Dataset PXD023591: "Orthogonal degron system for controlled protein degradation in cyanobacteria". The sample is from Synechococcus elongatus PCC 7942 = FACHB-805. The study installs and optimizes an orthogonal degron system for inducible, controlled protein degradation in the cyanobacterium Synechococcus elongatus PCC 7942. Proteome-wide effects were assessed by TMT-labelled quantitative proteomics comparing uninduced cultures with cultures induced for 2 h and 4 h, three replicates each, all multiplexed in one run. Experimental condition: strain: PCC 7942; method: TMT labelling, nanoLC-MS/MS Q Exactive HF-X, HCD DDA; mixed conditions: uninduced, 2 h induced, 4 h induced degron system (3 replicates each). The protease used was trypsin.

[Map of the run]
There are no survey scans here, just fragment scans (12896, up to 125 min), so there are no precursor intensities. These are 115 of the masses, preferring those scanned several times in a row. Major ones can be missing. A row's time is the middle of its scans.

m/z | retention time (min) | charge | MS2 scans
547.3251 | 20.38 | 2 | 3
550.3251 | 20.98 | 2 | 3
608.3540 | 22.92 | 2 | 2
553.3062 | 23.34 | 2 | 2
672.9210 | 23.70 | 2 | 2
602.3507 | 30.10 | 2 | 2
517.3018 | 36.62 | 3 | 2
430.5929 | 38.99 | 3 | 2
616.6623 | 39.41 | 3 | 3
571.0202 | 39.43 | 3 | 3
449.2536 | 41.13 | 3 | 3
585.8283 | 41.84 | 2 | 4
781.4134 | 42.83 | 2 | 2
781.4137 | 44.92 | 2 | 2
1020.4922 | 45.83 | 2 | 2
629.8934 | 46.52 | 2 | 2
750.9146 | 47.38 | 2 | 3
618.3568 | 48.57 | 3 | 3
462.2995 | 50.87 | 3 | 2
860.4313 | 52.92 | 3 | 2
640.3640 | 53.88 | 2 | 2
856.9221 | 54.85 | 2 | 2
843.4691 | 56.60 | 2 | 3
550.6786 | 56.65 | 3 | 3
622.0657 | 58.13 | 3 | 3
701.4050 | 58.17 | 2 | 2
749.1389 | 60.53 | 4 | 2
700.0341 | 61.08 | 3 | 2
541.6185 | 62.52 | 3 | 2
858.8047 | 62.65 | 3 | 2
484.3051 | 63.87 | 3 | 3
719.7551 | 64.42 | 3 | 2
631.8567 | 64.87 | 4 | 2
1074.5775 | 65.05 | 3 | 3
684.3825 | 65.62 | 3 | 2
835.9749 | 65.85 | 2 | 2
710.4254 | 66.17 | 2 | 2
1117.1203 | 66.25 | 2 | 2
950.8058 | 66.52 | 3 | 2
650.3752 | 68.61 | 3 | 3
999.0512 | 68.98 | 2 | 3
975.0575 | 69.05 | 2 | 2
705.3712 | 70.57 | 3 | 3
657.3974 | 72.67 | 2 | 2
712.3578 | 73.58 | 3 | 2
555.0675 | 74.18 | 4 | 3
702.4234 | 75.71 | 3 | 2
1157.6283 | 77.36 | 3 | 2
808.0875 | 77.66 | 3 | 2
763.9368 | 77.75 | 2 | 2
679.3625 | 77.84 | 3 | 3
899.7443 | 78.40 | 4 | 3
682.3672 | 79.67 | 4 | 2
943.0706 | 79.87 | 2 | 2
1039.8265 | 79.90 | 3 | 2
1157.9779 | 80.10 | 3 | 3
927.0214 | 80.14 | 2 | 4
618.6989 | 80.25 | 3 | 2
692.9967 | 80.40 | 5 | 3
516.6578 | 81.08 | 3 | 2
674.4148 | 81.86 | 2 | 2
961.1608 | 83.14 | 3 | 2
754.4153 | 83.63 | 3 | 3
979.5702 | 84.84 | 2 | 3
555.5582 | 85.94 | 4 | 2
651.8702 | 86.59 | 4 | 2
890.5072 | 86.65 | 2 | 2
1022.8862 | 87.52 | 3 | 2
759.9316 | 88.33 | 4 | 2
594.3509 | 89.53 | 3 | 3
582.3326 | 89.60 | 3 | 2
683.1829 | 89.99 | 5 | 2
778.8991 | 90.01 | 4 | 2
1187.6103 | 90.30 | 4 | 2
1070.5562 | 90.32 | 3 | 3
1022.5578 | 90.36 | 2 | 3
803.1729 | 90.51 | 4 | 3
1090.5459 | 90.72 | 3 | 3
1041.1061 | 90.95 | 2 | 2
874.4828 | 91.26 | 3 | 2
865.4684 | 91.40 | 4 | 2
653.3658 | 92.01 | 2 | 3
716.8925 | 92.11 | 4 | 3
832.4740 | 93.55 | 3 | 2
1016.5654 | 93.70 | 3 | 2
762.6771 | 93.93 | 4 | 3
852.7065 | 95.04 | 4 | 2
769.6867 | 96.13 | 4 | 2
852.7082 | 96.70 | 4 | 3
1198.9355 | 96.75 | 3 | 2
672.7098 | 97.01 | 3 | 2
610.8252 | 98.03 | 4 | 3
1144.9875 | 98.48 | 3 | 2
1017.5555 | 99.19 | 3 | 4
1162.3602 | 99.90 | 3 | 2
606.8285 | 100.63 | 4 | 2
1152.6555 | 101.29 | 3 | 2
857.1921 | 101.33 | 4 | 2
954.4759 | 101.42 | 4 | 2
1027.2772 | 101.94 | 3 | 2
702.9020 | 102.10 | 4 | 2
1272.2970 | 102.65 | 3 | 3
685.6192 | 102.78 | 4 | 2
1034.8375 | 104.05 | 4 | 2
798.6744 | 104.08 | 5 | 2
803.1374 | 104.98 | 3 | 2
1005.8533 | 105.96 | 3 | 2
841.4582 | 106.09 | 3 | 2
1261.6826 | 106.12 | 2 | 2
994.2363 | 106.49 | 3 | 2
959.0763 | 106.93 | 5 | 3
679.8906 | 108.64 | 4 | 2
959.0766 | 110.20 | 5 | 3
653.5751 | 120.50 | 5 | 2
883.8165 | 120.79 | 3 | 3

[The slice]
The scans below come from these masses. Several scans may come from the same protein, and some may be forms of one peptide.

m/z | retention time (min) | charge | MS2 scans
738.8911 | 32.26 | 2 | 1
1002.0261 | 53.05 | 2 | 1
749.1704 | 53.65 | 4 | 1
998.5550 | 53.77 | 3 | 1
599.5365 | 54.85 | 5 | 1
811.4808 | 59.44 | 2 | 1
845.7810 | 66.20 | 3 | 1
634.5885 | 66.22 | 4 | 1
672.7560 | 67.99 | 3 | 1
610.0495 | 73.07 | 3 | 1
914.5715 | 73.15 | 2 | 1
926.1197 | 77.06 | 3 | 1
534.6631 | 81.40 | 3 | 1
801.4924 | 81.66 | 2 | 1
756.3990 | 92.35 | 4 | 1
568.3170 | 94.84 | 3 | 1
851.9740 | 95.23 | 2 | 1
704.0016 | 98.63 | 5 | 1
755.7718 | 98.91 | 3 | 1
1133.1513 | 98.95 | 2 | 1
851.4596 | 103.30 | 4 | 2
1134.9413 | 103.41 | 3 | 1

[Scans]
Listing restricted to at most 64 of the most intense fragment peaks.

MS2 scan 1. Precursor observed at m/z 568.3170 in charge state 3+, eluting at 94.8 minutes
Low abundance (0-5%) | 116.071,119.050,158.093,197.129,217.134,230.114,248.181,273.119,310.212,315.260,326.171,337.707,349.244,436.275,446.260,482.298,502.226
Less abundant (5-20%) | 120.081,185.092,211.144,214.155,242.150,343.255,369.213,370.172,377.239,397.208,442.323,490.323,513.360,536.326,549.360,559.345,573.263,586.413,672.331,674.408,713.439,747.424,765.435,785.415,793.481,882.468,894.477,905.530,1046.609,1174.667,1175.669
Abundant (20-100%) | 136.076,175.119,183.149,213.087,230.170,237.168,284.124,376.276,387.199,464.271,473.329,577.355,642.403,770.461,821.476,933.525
Annotated peaks:
- Imm-F, 120.081
- y1-NH3, 158.093
- y1, 175.119
- intact tag, 230.170
- y2-NH3, 273.119
- int ADP, 284.124
- int PLV, 310.212
- a1, 349.244
- y3-NH3, 370.172
- b1, 377.239
- y3, 387.199
- a2, 436.275
- b2-H2O, 446.260
- b2, 464.271
- y4, 502.226
- a3, 549.360
- b3-H2O, 559.345
- y5, 573.263
- b3, 577.355
- y6, 672.331
- b4, 674.408
- y7, 785.415
- a5, 793.481
- b5, 821.476
- y8, 882.468
Possible sequences:
* (tmt)-FSLPFPLVADPDR, secure
Protein: thioredoxin-dependent peroxiredoxin (Synpcc7942_2180, Q31L59)
Further peaks fit a co-eluting peptide: (tmt)-LVAEAGYIQLPDALLPK(tmt) (4+), giving y1 376.276, b2 442.323, y2 473.329, b3 513.360, y3 586.413, b4 642.403, b5 713.439, b6 770.461, b7 933.525, b8 1046.609, b9 1174.667

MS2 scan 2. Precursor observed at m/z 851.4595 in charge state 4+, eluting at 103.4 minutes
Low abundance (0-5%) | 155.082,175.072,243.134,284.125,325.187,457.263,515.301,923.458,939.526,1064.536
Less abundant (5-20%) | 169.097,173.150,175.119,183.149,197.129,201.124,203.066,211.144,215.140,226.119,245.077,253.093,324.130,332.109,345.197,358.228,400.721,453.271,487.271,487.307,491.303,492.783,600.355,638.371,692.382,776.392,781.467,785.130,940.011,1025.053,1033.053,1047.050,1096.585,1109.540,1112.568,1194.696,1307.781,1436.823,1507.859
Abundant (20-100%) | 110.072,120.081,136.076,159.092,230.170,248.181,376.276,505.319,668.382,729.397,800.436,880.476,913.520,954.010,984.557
Annotated peaks:
- Imm-H, 110.072
- Imm-F, 120.081
- Imm-Y, 136.076
- Imm-W, 159.092
- int AP, 169.097
- int SD-CO, 175.072
- int PI-CO, 183.149
- int SD, 203.066
- int PI, 211.144
- int EL-CO, 215.140
- intact tag, 230.170
- int EL, 243.134
- int DE, 245.077
- int HD, 253.093
- int AHD, 324.130
- int SDE, 332.109
- b1, 358.228
- y1, 376.276
- int PIIE, 453.271
- b2, 487.271
- y2-H2O, 487.307
- y2, 505.319
- b3, 600.355
- y3, 668.382
- b4, 729.397
- y4, 781.467
- b5, 800.436
- b14++, 880.476
- b6, 913.520
- b15++, 954.010
- b7, 984.557
- b16++, 1047.050
- b17++, 1096.585
- y7, 1112.568
- b9, 1194.696
- b10, 1307.781
- b11, 1436.823
- b12, 1507.859
Possible sequences:
* (tmt)-QELEAIAPIIEAHDFWVVSDEIYEK(tmt), probable
Protein: Aminotransferase (Synpcc7942_2545, Q31K44)

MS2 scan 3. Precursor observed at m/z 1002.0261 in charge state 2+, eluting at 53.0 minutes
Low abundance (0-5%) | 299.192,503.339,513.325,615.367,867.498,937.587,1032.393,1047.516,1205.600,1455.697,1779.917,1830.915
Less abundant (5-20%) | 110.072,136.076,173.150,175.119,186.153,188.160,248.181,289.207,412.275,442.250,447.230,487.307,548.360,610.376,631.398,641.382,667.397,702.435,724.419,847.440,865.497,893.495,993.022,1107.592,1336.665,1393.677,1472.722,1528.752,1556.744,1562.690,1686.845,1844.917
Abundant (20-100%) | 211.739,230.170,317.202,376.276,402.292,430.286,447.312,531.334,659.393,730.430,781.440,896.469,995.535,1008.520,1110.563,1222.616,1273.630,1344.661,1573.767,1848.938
Annotated peaks:
- Imm-Y, 136.076
- intact tag, 230.170
- a1, 289.207
- b1, 317.202
- y1, 376.276
- a2, 402.292
- b2-H2O, 412.275
- b2, 430.286
- y2, 447.312
- a3, 503.339
- b3-H2O, 513.325
- b3, 531.334
- y3, 610.376
- a4, 631.398
- b4-H2O, 641.382
- b4, 659.393
- y4, 667.397
- a5, 702.435
- y5, 724.419
- b5, 730.430
- y6, 781.440
- a6, 865.497
- b6, 893.495
- y7, 896.469
- precursor-H2O++, 993.022
- y8, 995.535
- b7, 1008.520
- b8, 1107.592
- y9, 1110.563
- b9, 1222.616
- y10, 1273.630
- b11, 1336.665
- y11, 1344.661
- b12, 1393.677
- y12-NH3, 1455.697
- y12, 1472.722
- a13, 1528.752
- b13, 1556.744
- y13, 1573.767
- y14, 1686.845
Possible sequences:
* (tmt)-SITQAYDVDGGGYAK(tmt), secure
Protein: thioredoxin-dependent peroxiredoxin (Synpcc7942_2180, Q31L59)

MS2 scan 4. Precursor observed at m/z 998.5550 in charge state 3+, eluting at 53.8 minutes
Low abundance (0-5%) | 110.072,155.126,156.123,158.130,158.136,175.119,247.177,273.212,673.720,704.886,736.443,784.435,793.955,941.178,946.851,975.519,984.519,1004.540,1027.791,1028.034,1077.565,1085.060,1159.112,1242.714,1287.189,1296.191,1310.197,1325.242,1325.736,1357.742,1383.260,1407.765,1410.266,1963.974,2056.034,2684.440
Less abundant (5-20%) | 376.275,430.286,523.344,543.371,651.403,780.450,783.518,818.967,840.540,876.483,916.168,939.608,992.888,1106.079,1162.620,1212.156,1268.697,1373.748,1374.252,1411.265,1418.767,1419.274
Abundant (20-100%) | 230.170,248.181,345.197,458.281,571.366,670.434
Annotated peaks:
- Imm-H, 110.072
- intact tag, 230.170
- b1, 345.197
- y1, 376.275
- a2, 430.286
- b2, 458.281
- a3, 543.371
- b3, 571.366
- b4, 670.434
- b5, 783.518
- y10++, 818.967
- b6, 840.540
- y11++, 876.483
- b7, 939.608
- y13-H2O++, 975.519
- y13++, 984.519
- precursor-NH3+++, 992.888
- y14++, 1028.034
- y15++, 1077.565
- y16++, 1106.079
- y17++, 1162.620
- y18++, 1212.156
- b10, 1242.714
- y19++, 1268.697
- y20++, 1325.242
- y20++ isotope, 1325.736
- b11, 1357.742
Possible sequences:
* (tmt)-DIIVLGVSTDDSSSHEQFK(tmt)TK(tmt), secure
Protein: thioredoxin-dependent peroxiredoxin (Synpcc7942_2180, Q31L59)

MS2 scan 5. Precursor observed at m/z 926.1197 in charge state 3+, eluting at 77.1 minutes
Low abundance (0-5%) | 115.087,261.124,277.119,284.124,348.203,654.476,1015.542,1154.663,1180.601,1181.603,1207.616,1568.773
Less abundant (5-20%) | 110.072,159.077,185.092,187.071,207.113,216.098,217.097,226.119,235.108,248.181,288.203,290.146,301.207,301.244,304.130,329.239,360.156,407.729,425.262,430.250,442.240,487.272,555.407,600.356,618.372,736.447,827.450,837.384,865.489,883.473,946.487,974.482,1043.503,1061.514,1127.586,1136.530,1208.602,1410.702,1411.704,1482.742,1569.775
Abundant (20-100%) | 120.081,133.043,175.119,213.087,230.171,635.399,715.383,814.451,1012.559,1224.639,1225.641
Annotated peaks:
- Imm-H, 110.072
- Imm-F, 120.081
- Imm-C(cam), 133.043
- int SA, 159.077
- y1, 175.119
- int PD-CO, 185.092
- int EG, 187.071
- int SF-CO, 207.113
- int PD, 213.087
- int SAG, 216.098
- int SF-H2O, 217.097
- intact tag, 230.171
- int SF, 235.108
- int FE, 277.119
- int GEP, 284.124
- y2, 288.203
- b1, 301.207
- int PLH, 348.203
- int PDF, 360.156
- y3, 425.262
- b2, 430.250
- b3, 487.272
- b4, 600.356
- y5-NH3, 618.372
- y5, 635.399
- b5, 715.383
- y6, 736.447
- b6, 814.451
- y7, 865.489
- a7, 946.487
- b7, 974.482
- y8, 1012.559
- b8-H2O, 1043.503
- b8, 1061.514
- y9, 1127.586
- y20-H2O++, 1136.530
- y10-NH3, 1207.616
- y10, 1224.639
- y10 isotope, 1225.641
- y12, 1410.702
- y12 isotope, 1411.704
- y14, 1568.773
- y14 isotope, 1569.775
Possible sequences:
* (tmt)-AEGLDVC(cam)SFSAGEPDFETPLHIR, secure
Protein: Aminotransferase (Synpcc7942_2545, Q31K44)

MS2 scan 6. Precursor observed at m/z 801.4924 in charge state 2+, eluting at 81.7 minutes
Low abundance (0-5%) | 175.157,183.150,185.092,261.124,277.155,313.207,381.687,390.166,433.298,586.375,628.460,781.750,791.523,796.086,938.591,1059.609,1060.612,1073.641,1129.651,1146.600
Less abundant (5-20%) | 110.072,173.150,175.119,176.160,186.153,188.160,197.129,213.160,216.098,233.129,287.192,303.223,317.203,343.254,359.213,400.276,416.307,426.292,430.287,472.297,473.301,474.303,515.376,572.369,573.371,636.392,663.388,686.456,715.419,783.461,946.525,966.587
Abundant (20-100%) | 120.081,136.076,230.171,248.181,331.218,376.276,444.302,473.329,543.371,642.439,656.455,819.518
Annotated peaks:
- Imm-F, 120.081
- Imm-Y, 136.076
- int IV, 213.160
- intact tag, 230.171
- int YP-CO, 233.129
- int YP, 261.124
- int LY, 277.155
- a1, 303.223
- b1, 331.218
- y1, 376.276
- a2, 416.307
- b2-H2O, 426.292
- b2, 444.302
- y2, 473.329
- a3, 515.376
- b3, 543.371
- a4, 628.460
- y3, 636.392
- b4, 656.455
- y4, 783.461
- a5, 791.523
- b5, 819.518
- a6, 938.591
- y5, 946.525
- b6, 966.587
- y6, 1059.609
- y6 isotope, 1060.612
- b7, 1129.651
Possible sequences:
* (tmt)-TIVLYFYPK(tmt), secure
Protein: thioredoxin-dependent peroxiredoxin (Synpcc7942_2180, Q31L59)

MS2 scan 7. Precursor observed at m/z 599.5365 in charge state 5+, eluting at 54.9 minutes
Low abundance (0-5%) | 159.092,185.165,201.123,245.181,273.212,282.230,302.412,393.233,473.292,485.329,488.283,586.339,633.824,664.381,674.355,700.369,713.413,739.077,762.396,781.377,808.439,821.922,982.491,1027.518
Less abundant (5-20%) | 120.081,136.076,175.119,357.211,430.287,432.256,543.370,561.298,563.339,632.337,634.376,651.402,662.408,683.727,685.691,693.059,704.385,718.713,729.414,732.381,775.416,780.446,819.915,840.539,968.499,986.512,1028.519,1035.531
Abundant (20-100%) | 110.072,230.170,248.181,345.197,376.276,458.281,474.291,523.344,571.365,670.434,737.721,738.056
Same neutral mass as scan 4, in a different charge state. The peaks in common include scan 4's b1, b2, b3, b4, b6 and y1.
Annotated peaks:
- Imm-H, 110.072
- Imm-F, 120.081
- intact tag, 230.170
- b1, 345.197
- int LGVS, 357.211
- y1, 376.276
- a2, 430.287
- b2, 458.281
- y8+++, 488.283
- a3, 543.370
- b3, 571.365
- b4, 670.434
- y14+++, 685.691
- y15+++, 718.713
- y16+++, 737.721
- y16+++ isotope, 738.056
- y17+++, 775.416
- y18+++, 808.439
- b6, 840.539
Possible sequences:
* (tmt)-DIIVLGVSTDDSSSHEQFK(tmt)TK(tmt), probable
Protein: thioredoxin-dependent peroxiredoxin (Synpcc7942_2180, Q31L59)

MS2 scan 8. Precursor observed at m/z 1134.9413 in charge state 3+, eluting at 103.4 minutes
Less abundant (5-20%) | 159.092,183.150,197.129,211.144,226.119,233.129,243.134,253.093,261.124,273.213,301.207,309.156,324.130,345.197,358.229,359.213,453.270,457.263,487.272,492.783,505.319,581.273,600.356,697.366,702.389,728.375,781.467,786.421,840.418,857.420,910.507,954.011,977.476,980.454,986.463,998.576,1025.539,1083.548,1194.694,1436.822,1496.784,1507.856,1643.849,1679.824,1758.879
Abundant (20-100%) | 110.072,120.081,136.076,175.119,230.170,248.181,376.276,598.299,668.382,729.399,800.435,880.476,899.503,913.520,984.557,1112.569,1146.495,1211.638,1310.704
Same neutral mass as scan 2, at another charge and at about the same time. Shared peaks include scan 2's b12, b14++, b15++, y1, y2, y3, y4 and y7.
Annotated peaks:
- Imm-H, 110.072
- Imm-F, 120.081
- Imm-Y, 136.076
- Imm-W, 159.092
- int PI-CO, 183.150
- int PI, 211.144
- intact tag, 230.170
- int EL, 243.134
- int HD, 253.093
- int AHD, 324.130
- b1, 358.229
- y1, 376.276
- int PIIE, 453.270
- b2, 487.272
- y2, 505.319
- b3, 600.356
- y3, 668.382
- b4, 729.399
- y4, 781.467
- b5, 800.435
- b14++, 880.476
- y5, 910.507
- b6, 913.520
- b15++, 954.011
- b7, 984.557
- y6, 1025.539
- y7, 1112.569
- b9, 1194.694
- y8, 1211.638
- y9, 1310.704
- b11, 1436.822
- y10, 1496.784
- b12, 1507.856
- y11, 1643.849
- y12, 1758.879
Possible sequences:
* (tmt)-QELEAIAPIIEAHDFWVVSDEIYEK(tmt), secure
Protein: Aminotransferase (Synpcc7942_2545, Q31K44)

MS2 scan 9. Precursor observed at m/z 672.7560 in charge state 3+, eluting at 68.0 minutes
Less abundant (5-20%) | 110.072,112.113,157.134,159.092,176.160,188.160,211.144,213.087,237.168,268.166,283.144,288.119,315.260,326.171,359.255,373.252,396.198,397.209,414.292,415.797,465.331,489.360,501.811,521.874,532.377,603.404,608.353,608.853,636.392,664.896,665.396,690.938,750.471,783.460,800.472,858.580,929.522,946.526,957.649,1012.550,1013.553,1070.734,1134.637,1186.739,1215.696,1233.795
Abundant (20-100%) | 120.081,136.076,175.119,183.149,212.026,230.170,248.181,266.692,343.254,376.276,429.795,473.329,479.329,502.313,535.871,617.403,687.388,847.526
Relative to scan 6, the neutral mass is about 414.28 Da heavier. Shared peaks include that scan's y1, y2, y3, y4 and y5. Shifted by that mass: scan 6's b2 to 858.580 (b4 here), b3 to 957.649 (b5 here), b4 to 1070.734 (b6 here), b5 to 1233.795 (b7 here).
Annotated peaks:
- Imm-F, 120.081
- Imm-Y, 136.076
- intact tag, 230.170
- y2++, 237.168
- b3++, 373.252
- y1, 376.276
- b4++, 429.795
- y2, 473.329
- b5++, 479.329
- b6++, 535.871
- b7++, 617.403
- y3, 636.392
- b8++, 690.938
- y4, 783.460
- b4, 858.580
- y5, 946.526
- b5, 957.649
- b6, 1070.734
- b7, 1233.795
Possible sequences:
* (tmt)-GK(tmt)TIVLYFYPK(tmt), secure
Protein: thioredoxin-dependent peroxiredoxin (Synpcc7942_2180, Q31L59)

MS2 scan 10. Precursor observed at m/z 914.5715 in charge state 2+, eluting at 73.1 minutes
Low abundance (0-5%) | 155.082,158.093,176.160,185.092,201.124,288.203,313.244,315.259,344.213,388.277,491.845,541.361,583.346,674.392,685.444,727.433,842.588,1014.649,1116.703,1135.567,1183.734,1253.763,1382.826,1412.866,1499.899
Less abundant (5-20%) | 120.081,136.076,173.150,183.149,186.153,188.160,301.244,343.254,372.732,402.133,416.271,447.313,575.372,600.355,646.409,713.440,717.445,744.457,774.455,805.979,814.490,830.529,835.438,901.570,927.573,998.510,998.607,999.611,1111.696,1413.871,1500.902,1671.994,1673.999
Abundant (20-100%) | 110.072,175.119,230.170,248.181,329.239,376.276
Annotated peaks:
- intact tag, 230.170
- a1, 301.244
- b1, 329.239
- y1, 376.276
- a2, 388.277
- b2, 416.271
- y2, 447.313
- y3, 575.372
- int PSLTLA, 583.346
- b4, 600.355
- y4, 646.409
- a5, 685.444
- b5, 713.440
- y5, 717.445
- b6, 814.490
- y6, 830.529
- y7, 901.570
- b7, 927.573
- b8, 998.607
- b8 isotope, 999.611
- y8, 1014.649
- b9, 1111.696
- b11, 1253.763
- y12, 1412.866
- y13, 1499.899
Possible sequences:
* (tmt)-VSPSLTLAIAAQAK(tmt), secure
Protein: Aminotransferase (Synpcc7942_2545, Q31K44)

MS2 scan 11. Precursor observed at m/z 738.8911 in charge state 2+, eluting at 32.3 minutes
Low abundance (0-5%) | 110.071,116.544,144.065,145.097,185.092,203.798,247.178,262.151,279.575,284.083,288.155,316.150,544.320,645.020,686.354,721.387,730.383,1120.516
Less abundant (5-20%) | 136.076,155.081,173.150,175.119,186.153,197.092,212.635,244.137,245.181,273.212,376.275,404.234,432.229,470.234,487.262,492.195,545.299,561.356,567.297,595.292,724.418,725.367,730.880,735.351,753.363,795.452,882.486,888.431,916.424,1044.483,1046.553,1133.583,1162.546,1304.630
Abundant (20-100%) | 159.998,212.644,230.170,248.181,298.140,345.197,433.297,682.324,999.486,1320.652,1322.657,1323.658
Annotated peaks:
- Imm-Y, 136.076
- intact tag, 230.170
- b1, 345.197
- y1, 376.275
- a2, 404.234
- b2, 432.229
- y2, 433.297
- y3, 561.356
- a3, 567.297
- b3, 595.292
- b4, 682.324
- y4, 724.418
- a5, 725.367
- precursor-NH3++, 730.383
- precursor-NH3++ isotope, 730.880
- b5-H2O, 735.351
- b5, 753.363
- y5, 795.452
- y6, 882.486
- a6, 888.431
- b6, 916.424
- b7, 1044.483
Possible sequences:
* (tmt)-DSYSAYQGK(tmt), secure
Protein: thioredoxin-dependent peroxiredoxin (Synpcc7942_2180, Q31L59)

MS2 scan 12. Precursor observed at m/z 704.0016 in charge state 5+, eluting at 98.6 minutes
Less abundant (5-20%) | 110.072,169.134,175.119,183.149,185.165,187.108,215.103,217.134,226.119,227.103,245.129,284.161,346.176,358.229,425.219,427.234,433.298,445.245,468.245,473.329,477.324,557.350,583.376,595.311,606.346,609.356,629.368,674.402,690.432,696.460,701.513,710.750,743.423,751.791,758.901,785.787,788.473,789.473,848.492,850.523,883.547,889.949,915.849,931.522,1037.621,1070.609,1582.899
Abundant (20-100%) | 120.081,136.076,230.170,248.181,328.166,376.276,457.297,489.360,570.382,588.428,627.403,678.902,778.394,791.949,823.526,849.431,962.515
Annotated peaks:
- Imm-F, 120.081
- intact tag, 230.170
- int PFT-H2O, 328.166
- int PFT, 346.176
- y1, 376.276
- y2, 433.298
- int PFTV, 445.245
- b3, 606.346
- y10++, 629.368
- y11++, 678.902
- y12++, 743.423
- b5, 778.394
- y13++, 791.949
- y14++, 848.492
- b6, 849.431
- y7, 931.522
- b7, 962.515
- y18++, 1070.609
- y13, 1582.899
Possible sequences:
* (tmt)-TFQGDAIISTIPFTVLPEVAVRPGWSAGK(tmt), probable
Protein: UDP-galactopyranose mutase (Synpcc7942_0946, Q31PP3)

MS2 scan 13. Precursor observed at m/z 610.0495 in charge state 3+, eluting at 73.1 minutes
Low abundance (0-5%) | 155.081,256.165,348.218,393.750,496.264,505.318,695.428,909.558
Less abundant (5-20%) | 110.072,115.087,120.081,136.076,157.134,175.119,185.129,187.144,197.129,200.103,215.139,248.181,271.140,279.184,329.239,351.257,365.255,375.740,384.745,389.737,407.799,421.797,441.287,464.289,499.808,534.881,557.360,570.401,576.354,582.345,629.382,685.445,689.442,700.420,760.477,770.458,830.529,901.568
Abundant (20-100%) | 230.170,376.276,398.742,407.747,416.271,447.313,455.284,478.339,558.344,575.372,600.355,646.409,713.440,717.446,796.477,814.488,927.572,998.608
Same neutral mass as scan 10, at another charge and at about the same time. Shared peaks include scan 10's b8, y1, y2, y3, y4, y5, y6 and y7.
Annotated peaks:
- int LA-CO, 157.134
- int LA, 185.129
- int LT-CO, 187.144
- int LT-H2O, 197.129
- int AQ, 200.103
- int LT, 215.139
- intact tag, 230.170
- int AIA, 256.165
- int AAQ, 271.140
- b1, 329.239
- y1, 376.276
- b2, 416.271
- y2, 447.313
- y3-H2O, 557.360
- y3, 575.372
- b4-H2O, 582.345
- b4, 600.355
- y4-NH3, 629.382
- y4, 646.409
- a5, 685.445
- b5-H2O, 695.428
- y5-NH3, 700.420
- b5, 713.440
- y5, 717.446
- b6-H2O, 796.477
- b6, 814.488
- y6, 830.529
- y7, 901.568
- b7-H2O, 909.558
- b7, 927.572
- b8, 998.608
Possible sequences:
* (tmt)-VSPSLTLAIAAQAK(tmt), secure
Protein: Aminotransferase (Synpcc7942_2545, Q31K44)

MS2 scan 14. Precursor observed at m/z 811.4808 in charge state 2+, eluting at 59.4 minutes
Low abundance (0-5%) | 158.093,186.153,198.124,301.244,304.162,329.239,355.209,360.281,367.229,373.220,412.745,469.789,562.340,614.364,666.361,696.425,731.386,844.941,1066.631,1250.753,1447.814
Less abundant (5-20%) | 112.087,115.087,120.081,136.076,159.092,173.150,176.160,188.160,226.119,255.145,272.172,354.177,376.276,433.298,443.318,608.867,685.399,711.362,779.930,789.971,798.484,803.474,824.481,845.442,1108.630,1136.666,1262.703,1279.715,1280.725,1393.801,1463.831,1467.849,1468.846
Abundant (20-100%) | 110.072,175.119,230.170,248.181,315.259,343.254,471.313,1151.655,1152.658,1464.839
Annotated peaks:
- Imm-R-NH3, 112.087
- y1-NH3, 158.093
- y1, 175.119
- intact tag, 230.170
- y2-NH3, 255.145
- y2, 272.172
- a1, 315.259
- b1, 343.254
- int QPQ, 354.177
- y3-H2O, 355.209
- y3, 373.220
- a2, 443.318
- b2, 471.313
- y6, 614.364
- y7, 685.399
- b4, 696.425
- y8, 798.484
- b5, 824.481
- b9, 1136.666
- y11, 1151.655
- y12, 1279.715
- y12 isotope, 1280.725
Possible sequences:
* (tmt)-LQPQQLAGAITPR, secure
Protein: Aminotransferase (Synpcc7942_2545, Q31K44)

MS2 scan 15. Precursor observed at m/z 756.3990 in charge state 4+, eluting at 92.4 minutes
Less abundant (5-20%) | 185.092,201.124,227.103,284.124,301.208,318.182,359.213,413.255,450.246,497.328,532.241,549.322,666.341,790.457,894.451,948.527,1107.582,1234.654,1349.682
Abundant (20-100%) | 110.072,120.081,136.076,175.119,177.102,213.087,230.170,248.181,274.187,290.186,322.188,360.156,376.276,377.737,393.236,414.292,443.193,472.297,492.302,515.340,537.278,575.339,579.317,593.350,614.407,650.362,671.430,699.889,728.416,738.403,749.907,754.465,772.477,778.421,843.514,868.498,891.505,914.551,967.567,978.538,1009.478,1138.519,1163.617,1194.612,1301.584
Annotated peaks:
- Imm-F, 120.081
- y1, 175.119
- intact tag, 230.170
- int APD, 284.124
- b1, 301.208
- y2, 322.188
- int PDF, 360.156
- b2, 414.292
- y3, 450.246
- b3-H2O, 497.328
- b3, 515.340
- int PDFTA, 532.241
- y4, 537.278
- b4, 614.407
- y5, 650.362
- y12-H2O++, 666.341
- b5, 671.430
- b6-H2O, 754.465
- b6, 772.477
- y6, 778.421
- b7, 843.514
- y7, 891.505
- b8, 914.551
- y8, 978.538
- y10, 1163.617
- y11, 1234.654
- y12, 1349.682
Possible sequences:
* (tmt)-ALTVGTAAPDFTALDDAGQSIQLSQFR, secure
Protein: thioredoxin-dependent peroxiredoxin (Synpcc7942_2180, Q31L59)
Further peaks fit a co-eluting peptide: (tmt)-EIPADIVYEDDLC(cam)LAFR (3+), giving b2 472.297, b6 868.498, y7 894.451, b7 967.567, y8 1009.478, y9 1138.519, y10 1301.584

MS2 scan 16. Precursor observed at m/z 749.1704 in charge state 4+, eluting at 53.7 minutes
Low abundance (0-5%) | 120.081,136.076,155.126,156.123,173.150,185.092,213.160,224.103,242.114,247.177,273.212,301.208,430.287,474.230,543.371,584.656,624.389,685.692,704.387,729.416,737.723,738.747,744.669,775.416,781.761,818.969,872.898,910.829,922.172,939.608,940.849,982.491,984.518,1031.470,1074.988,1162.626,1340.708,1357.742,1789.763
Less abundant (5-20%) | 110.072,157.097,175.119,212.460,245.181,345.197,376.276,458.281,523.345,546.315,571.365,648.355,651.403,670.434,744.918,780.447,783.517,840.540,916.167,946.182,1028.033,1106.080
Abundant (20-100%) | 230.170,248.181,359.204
Same neutral mass as scan 7, at another charge. The peaks in common include that scan's b2, b3, b4, b6, y1, y14+++, y16+++ and y17+++.
Annotated peaks:
- Imm-H, 110.072
- Imm-F, 120.081
- intact tag, 230.170
- b1, 345.197
- y1, 376.276
- a2, 430.287
- b2, 458.281
- a3, 543.371
- y10+++, 546.315
- b3, 571.365
- y11+++, 584.656
- b4, 670.434
- y14+++, 685.692
- y16+++, 737.723
- precursor-H2O++++, 744.669
- precursor-NH3++++, 744.918
- y17+++, 775.416
- b5, 783.517
- y10++, 818.969
- b6, 840.540
- b7, 939.608
- y13++, 984.518
- y14++, 1028.033
- y16++, 1106.080
- y17++, 1162.626
- b11, 1357.742
Possible sequences:
* (tmt)-DIIVLGVSTDDSSSHEQFK(tmt)TK(tmt), secure
Protein: thioredoxin-dependent peroxiredoxin (Synpcc7942_2180, Q31L59)

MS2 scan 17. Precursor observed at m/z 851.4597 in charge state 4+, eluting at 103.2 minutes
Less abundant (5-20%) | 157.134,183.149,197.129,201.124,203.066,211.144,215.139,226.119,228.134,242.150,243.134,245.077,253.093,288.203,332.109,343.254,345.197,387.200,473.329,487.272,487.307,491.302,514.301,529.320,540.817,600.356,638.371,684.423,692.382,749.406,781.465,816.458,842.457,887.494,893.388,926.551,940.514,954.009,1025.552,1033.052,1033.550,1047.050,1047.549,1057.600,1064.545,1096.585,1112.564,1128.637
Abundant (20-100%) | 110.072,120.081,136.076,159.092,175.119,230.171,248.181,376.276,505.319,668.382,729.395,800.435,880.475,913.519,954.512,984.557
Same precursor as scan 2 and at about the same time. Shared peaks include scan 2's b15++, b16++, b17++, y1, y2, y3, y4 and y7.
Annotated peaks:
- Imm-H, 110.072
- Imm-F, 120.081
- Imm-Y, 136.076
- Imm-W, 159.092
- int PI-CO, 183.149
- int SD, 203.066
- int PI, 211.144
- int EL-CO, 215.139
- intact tag, 230.171
- int EL, 243.134
- int DE, 245.077
- int HD, 253.093
- int SDE, 332.109
- y1, 376.276
- b2, 487.272
- y2-H2O, 487.307
- y2, 505.319
- b3, 600.356
- y3, 668.382
- b4, 729.395
- y4, 781.465
- b5, 800.435
- b14++, 880.475
- b6, 913.519
- b15++, 954.009
- b15++ isotope, 954.512
- b7, 984.557
- b16++, 1047.050
- b16++ isotope, 1047.549
- b17++, 1096.585
- y7, 1112.564
Possible sequences:
* (tmt)-QELEAIAPIIEAHDFWVVSDEIYEK(tmt), probable
Protein: Aminotransferase (Synpcc7942_2545, Q31K44)

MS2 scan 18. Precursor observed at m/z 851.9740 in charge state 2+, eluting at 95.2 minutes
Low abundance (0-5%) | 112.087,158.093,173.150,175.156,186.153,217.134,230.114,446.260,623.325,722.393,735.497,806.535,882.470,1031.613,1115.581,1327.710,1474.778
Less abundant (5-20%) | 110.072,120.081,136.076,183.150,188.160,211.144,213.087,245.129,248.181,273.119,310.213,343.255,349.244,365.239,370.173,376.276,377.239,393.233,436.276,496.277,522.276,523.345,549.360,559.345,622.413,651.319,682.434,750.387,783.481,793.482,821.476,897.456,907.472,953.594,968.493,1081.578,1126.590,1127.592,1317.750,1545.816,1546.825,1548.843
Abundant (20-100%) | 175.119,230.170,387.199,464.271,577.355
The same neutral mass as scan 1, in a different charge state and at about the same time. Recurring here: scan 1's b1, b2, b3, b5, y1, y3 and y8.
Annotated peaks:
- Imm-R-NH3, 112.087
- Imm-F, 120.081
- y1-NH3, 158.093
- y1, 175.119
- int LP-CO, 183.150
- int LP, 211.144
- int DP, 213.087
- int PF-CO, 217.134
- intact tag, 230.170
- int PF, 245.129
- y2-NH3, 273.119
- int PLV, 310.213
- a1, 349.244
- y3-NH3, 370.173
- b1, 377.239
- y3, 387.199
- a2, 436.276
- b2-H2O, 446.260
- b2, 464.271
- int PLVAD, 496.277
- a3, 549.360
- b3-H2O, 559.345
- b3, 577.355
- a5, 793.482
- b5, 821.476
- y8, 882.470
- b7, 1031.613
- y10, 1126.590
- y10 isotope, 1127.592
Possible sequences:
* (tmt)-FSLPFPLVADPDR, secure
Protein: thioredoxin-dependent peroxiredoxin (Synpcc7942_2180, Q31L59)
Further peaks fit a co-eluting peptide: (tmt)-LPLETLGLEGDYDILANVHGGGLTGQADAIR (4+), giving b4 682.434, b5 783.481, b7 953.594, y12 1115.581

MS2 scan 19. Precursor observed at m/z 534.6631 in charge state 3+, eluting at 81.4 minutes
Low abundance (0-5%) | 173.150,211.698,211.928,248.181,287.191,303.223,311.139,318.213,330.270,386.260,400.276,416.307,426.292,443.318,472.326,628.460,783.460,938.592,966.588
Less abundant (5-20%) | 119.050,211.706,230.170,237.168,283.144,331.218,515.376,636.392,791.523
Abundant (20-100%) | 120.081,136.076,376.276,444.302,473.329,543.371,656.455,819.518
The same neutral mass as scan 6, at another charge and at about the same time. The peaks in common include scan 6's b3, b4, b5, b6, y1, y2, y3 and y4.
Annotated peaks:
- Imm-F, 120.081
- Imm-Y, 136.076
- intact tag, 230.170
- y2++, 237.168
- int YF-CO, 283.144
- a1, 303.223
- int YF, 311.139
- b1, 331.218
- y1, 376.276
- a2, 416.307
- b2-H2O, 426.292
- b2, 444.302
- y2, 473.329
- a3, 515.376
- b3, 543.371
- a4, 628.460
- y3, 636.392
- b4, 656.455
- y4, 783.460
- a5, 791.523
- b5, 819.518
- a6, 938.592
- b6, 966.588
Possible sequences:
* (tmt)-TIVLYFYPK(tmt), secure
Protein: thioredoxin-dependent peroxiredoxin (Synpcc7942_2180, Q31L59)

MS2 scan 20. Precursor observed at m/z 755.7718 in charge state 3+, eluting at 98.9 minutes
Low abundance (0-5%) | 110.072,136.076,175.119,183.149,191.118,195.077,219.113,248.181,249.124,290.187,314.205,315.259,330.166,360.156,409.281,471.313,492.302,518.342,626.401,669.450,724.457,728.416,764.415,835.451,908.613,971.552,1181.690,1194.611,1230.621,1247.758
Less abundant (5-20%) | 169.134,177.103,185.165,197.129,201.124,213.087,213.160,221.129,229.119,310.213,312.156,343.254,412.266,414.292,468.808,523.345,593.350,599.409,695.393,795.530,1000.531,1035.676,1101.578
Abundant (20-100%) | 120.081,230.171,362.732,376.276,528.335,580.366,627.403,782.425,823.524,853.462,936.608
Annotated peaks:
- Imm-F, 120.081
- int VP-CO, 169.134
- int VI-CO, 185.165
- int FA-CO, 191.118
- int VP, 197.129
- int VE-CO, 201.124
- int VI, 213.160
- int FA, 219.113
- int TF-CO, 221.129
- int VE, 229.119
- intact tag, 230.171
- int TF, 249.124
- int PVI, 310.213
- int VET-H2O, 312.156
- a1, 315.259
- int VET, 330.166
- b1, 343.254
- y1, 376.276
- int VPVI, 409.281
- b2, 414.292
- b3, 471.313
- y2, 523.345
- b4, 528.335
- y3, 580.366
- a5, 599.409
- b5, 627.403
- y4, 695.393
- b6, 724.457
- y5-H2O, 764.415
- y5, 782.425
- a7, 795.530
- b7, 823.524
- y6-H2O, 835.451
- y6, 853.462
- a8, 908.613
- b8, 936.608
- y7, 1000.531
- b9, 1035.676
- y8, 1101.578
- y9, 1230.621
- b11-H2O, 1247.758
Possible sequences:
* (tmt)-LAGGVPVIVETFASDGFK(tmt), secure
Protein: Aminotransferase (Synpcc7942_2545, Q31K44)

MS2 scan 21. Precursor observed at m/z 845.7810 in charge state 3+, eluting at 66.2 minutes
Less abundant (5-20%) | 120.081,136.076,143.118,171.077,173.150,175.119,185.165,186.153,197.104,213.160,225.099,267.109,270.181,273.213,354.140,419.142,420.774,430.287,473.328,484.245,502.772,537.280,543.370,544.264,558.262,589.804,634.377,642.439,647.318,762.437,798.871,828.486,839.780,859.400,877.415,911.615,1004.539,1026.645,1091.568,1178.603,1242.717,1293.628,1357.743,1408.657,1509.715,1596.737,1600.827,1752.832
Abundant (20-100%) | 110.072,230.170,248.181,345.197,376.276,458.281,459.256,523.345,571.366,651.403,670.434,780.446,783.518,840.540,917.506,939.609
Compared with scan 4, this peptide measures about 458.32 Da lighter. Shared peaks include that scan's b3, b4, b5, b6, b7, b10, b11 and y1. Moved by the same mass, divided by the ion's charge: that scan's y10++ to 589.804 (y8++ here), y11++ to 647.318 (y9++ here), y14++ to 798.871 (y12++ here).
Annotated peaks:
- Imm-H, 110.072
- Imm-F, 120.081
- int IV-CO, 185.165
- int SH-CO, 197.104
- int IV, 213.160
- int SH, 225.099
- intact tag, 230.170
- int HE, 267.109
- int VLG, 270.181
- b1, 345.197
- int SHE, 354.140
- y1, 376.276
- int STDD, 419.142
- a2, 430.287
- b2, 458.281
- y5++, 459.256
- y6++, 502.772
- y2, 523.345
- y7-H2O++, 537.280
- a3, 543.370
- b3, 571.366
- y8++, 589.804
- y3-NH3, 634.377
- a4, 642.439
- y9++, 647.318
- y3, 651.403
- b4, 670.434
- y4-H2O, 762.437
- y4, 780.446
- b5, 783.518
- y12++, 798.871
- precursor-H2O+++, 839.780
- b6, 840.540
- a7, 911.615
- y5, 917.506
- b7, 939.609
- y6, 1004.539
- b8, 1026.645
- y7, 1091.568
- y8, 1178.603
- b10, 1242.717
- y9, 1293.628
- b11, 1357.743
- y10, 1408.657
- y11, 1509.715
- y12, 1596.737
- b14-H2O, 1600.827
- y14, 1752.832
Possible sequences:
* (tmt)-DIIVLGVSTDDSSSHEQFK(tmt), secure
Protein: thioredoxin-dependent peroxiredoxin (Synpcc7942_2180, Q31L59)

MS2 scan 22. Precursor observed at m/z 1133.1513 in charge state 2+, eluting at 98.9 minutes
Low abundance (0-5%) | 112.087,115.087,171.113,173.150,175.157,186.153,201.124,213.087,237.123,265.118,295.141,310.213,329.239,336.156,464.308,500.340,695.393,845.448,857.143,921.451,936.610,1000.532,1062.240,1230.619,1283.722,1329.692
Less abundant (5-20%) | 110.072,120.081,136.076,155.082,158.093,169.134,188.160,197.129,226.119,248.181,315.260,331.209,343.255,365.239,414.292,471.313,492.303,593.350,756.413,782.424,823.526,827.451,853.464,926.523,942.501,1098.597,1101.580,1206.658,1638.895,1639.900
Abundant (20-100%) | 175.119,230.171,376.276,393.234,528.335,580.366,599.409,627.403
Same neutral mass as scan 20, at another charge and at about the same time. The peaks in common include scan 20's y1, y3, y4, y5, y6, y7, y8 and y9.
Annotated peaks:
- Imm-F, 120.081
- intact tag, 230.171
- int PVI, 310.213
- a1, 315.260
- b1, 343.255
- y1, 376.276
- b2, 414.292
- b3, 471.313
- a4, 500.340
- b4, 528.335
- y3, 580.366
- a5, 599.409
- b5, 627.403
- y4, 695.393
- y5, 782.424
- b7, 823.526
- y6, 853.464
- b8, 936.610
- y7, 1000.532
- y8, 1101.580
- y9, 1230.619
- y10, 1329.692
- y13, 1638.895
- y13 isotope, 1639.900
Possible sequences:
* (tmt)-LAGGVPVIVETFASDGFK(tmt), secure
Protein: Aminotransferase (Synpcc7942_2545, Q31K44)

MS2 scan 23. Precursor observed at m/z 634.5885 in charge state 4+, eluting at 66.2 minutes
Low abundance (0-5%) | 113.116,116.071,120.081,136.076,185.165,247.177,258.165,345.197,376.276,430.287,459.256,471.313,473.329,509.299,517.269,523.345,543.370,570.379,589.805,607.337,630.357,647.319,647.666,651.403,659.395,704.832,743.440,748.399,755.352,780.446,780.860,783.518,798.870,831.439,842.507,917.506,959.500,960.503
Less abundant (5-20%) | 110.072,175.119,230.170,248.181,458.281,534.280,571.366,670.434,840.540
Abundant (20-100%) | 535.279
The same neutral mass as scan 21, at another charge and at about the same time. Recurring here: scan 21's y2, y3, y4, y5, y5++, y8++, y9++ and y12++.
Annotated peaks:
- Imm-H, 110.072
- Imm-F, 120.081
- intact tag, 230.170
- b1, 345.197
- y1, 376.276
- a2, 430.287
- b2, 458.281
- y5++, 459.256
- y2, 523.345
- a3, 543.370
- b3, 571.366
- y8++, 589.805
- y9++, 647.319
- y3, 651.403
- b4, 670.434
- y10++, 704.832
- y11++, 755.352
- y4, 780.446
- b5, 783.518
- y12++, 798.870
- b6, 840.540
- y5, 917.506
Possible sequences:
* (tmt)-DIIVLGVSTDDSSSHEQFK(tmt), secure
Protein: thioredoxin-dependent peroxiredoxin (Synpcc7942_2180, Q31L59)

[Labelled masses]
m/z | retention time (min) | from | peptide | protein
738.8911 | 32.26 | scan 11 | (tmt)-DSYSAYQGK(tmt) | thioredoxin-dependent peroxiredoxin (Q31L59)
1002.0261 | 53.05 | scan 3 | (tmt)-SITQAYDVDGGGYAK(tmt) | thioredoxin-dependent peroxiredoxin (Q31L59)
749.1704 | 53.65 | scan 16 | (tmt)-DIIVLGVSTDDSSSHEQFK(tmt)TK(tmt) | thioredoxin-dependent peroxiredoxin (Q31L59)
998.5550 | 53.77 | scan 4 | (tmt)-DIIVLGVSTDDSSSHEQFK(tmt)TK(tmt) | thioredoxin-dependent peroxiredoxin (Q31L59)
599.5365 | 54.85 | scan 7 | (tmt)-DIIVLGVSTDDSSSHEQFK(tmt)TK(tmt) | thioredoxin-dependent peroxiredoxin (Q31L59)
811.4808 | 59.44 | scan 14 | (tmt)-LQPQQLAGAITPR | Aminotransferase (Q31K44)
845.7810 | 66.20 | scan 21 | (tmt)-DIIVLGVSTDDSSSHEQFK(tmt) | thioredoxin-dependent peroxiredoxin (Q31L59)
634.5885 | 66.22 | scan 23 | (tmt)-DIIVLGVSTDDSSSHEQFK(tmt) | thioredoxin-dependent peroxiredoxin (Q31L59)
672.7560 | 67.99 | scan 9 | (tmt)-GK(tmt)TIVLYFYPK(tmt) | thioredoxin-dependent peroxiredoxin (Q31L59)
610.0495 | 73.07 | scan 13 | (tmt)-VSPSLTLAIAAQAK(tmt) | Aminotransferase (Q31K44)
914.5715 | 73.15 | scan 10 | (tmt)-VSPSLTLAIAAQAK(tmt) | Aminotransferase (Q31K44)
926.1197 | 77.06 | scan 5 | (tmt)-AEGLDVC(cam)SFSAGEPDFETPLHIR | Aminotransferase (Q31K44)
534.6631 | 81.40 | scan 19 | (tmt)-TIVLYFYPK(tmt) | thioredoxin-dependent peroxiredoxin (Q31L59)
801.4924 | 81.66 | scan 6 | (tmt)-TIVLYFYPK(tmt) | thioredoxin-dependent peroxiredoxin (Q31L59)
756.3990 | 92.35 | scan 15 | (tmt)-ALTVGTAAPDFTALDDAGQSIQLSQFR | thioredoxin-dependent peroxiredoxin (Q31L59)
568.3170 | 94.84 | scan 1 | (tmt)-FSLPFPLVADPDR | thioredoxin-dependent peroxiredoxin (Q31L59)
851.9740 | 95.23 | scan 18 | (tmt)-FSLPFPLVADPDR | thioredoxin-dependent peroxiredoxin (Q31L59)
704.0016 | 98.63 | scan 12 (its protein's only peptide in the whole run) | (tmt)-TFQGDAIISTIPFTVLPEVAVRPGWSAGK(tmt) | UDP-galactopyranose mutase (Q31PP3) (rests on one peptide)
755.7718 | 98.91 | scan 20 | (tmt)-LAGGVPVIVETFASDGFK(tmt) | Aminotransferase (Q31K44)
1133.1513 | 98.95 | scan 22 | (tmt)-LAGGVPVIVETFASDGFK(tmt) | Aminotransferase (Q31K44)
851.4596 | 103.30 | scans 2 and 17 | (tmt)-QELEAIAPIIEAHDFWVVSDEIYEK(tmt) | Aminotransferase (Q31K44)
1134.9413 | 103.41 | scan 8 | (tmt)-QELEAIAPIIEAHDFWVVSDEIYEK(tmt) | Aminotransferase (Q31K44)

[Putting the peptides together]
- Scans 1, 3, 4, 6, 7, 9, 11, 15, 16, 18, 19, 21 and 23: 8 peptides of thioredoxin-dependent peroxiredoxin (Synpcc7942_2180, Q31L59). These scans cover residues 2-39 and 54-111 of its 145 residues.
- Scans 2, 5, 8, 10, 13, 14, 17, 20 and 22: 5 peptides of Aminotransferase (Synpcc7942_2545, Q31K44). These scans cover residues 10-23, 27-49, 133-163 and 183-207 of its 392 residues.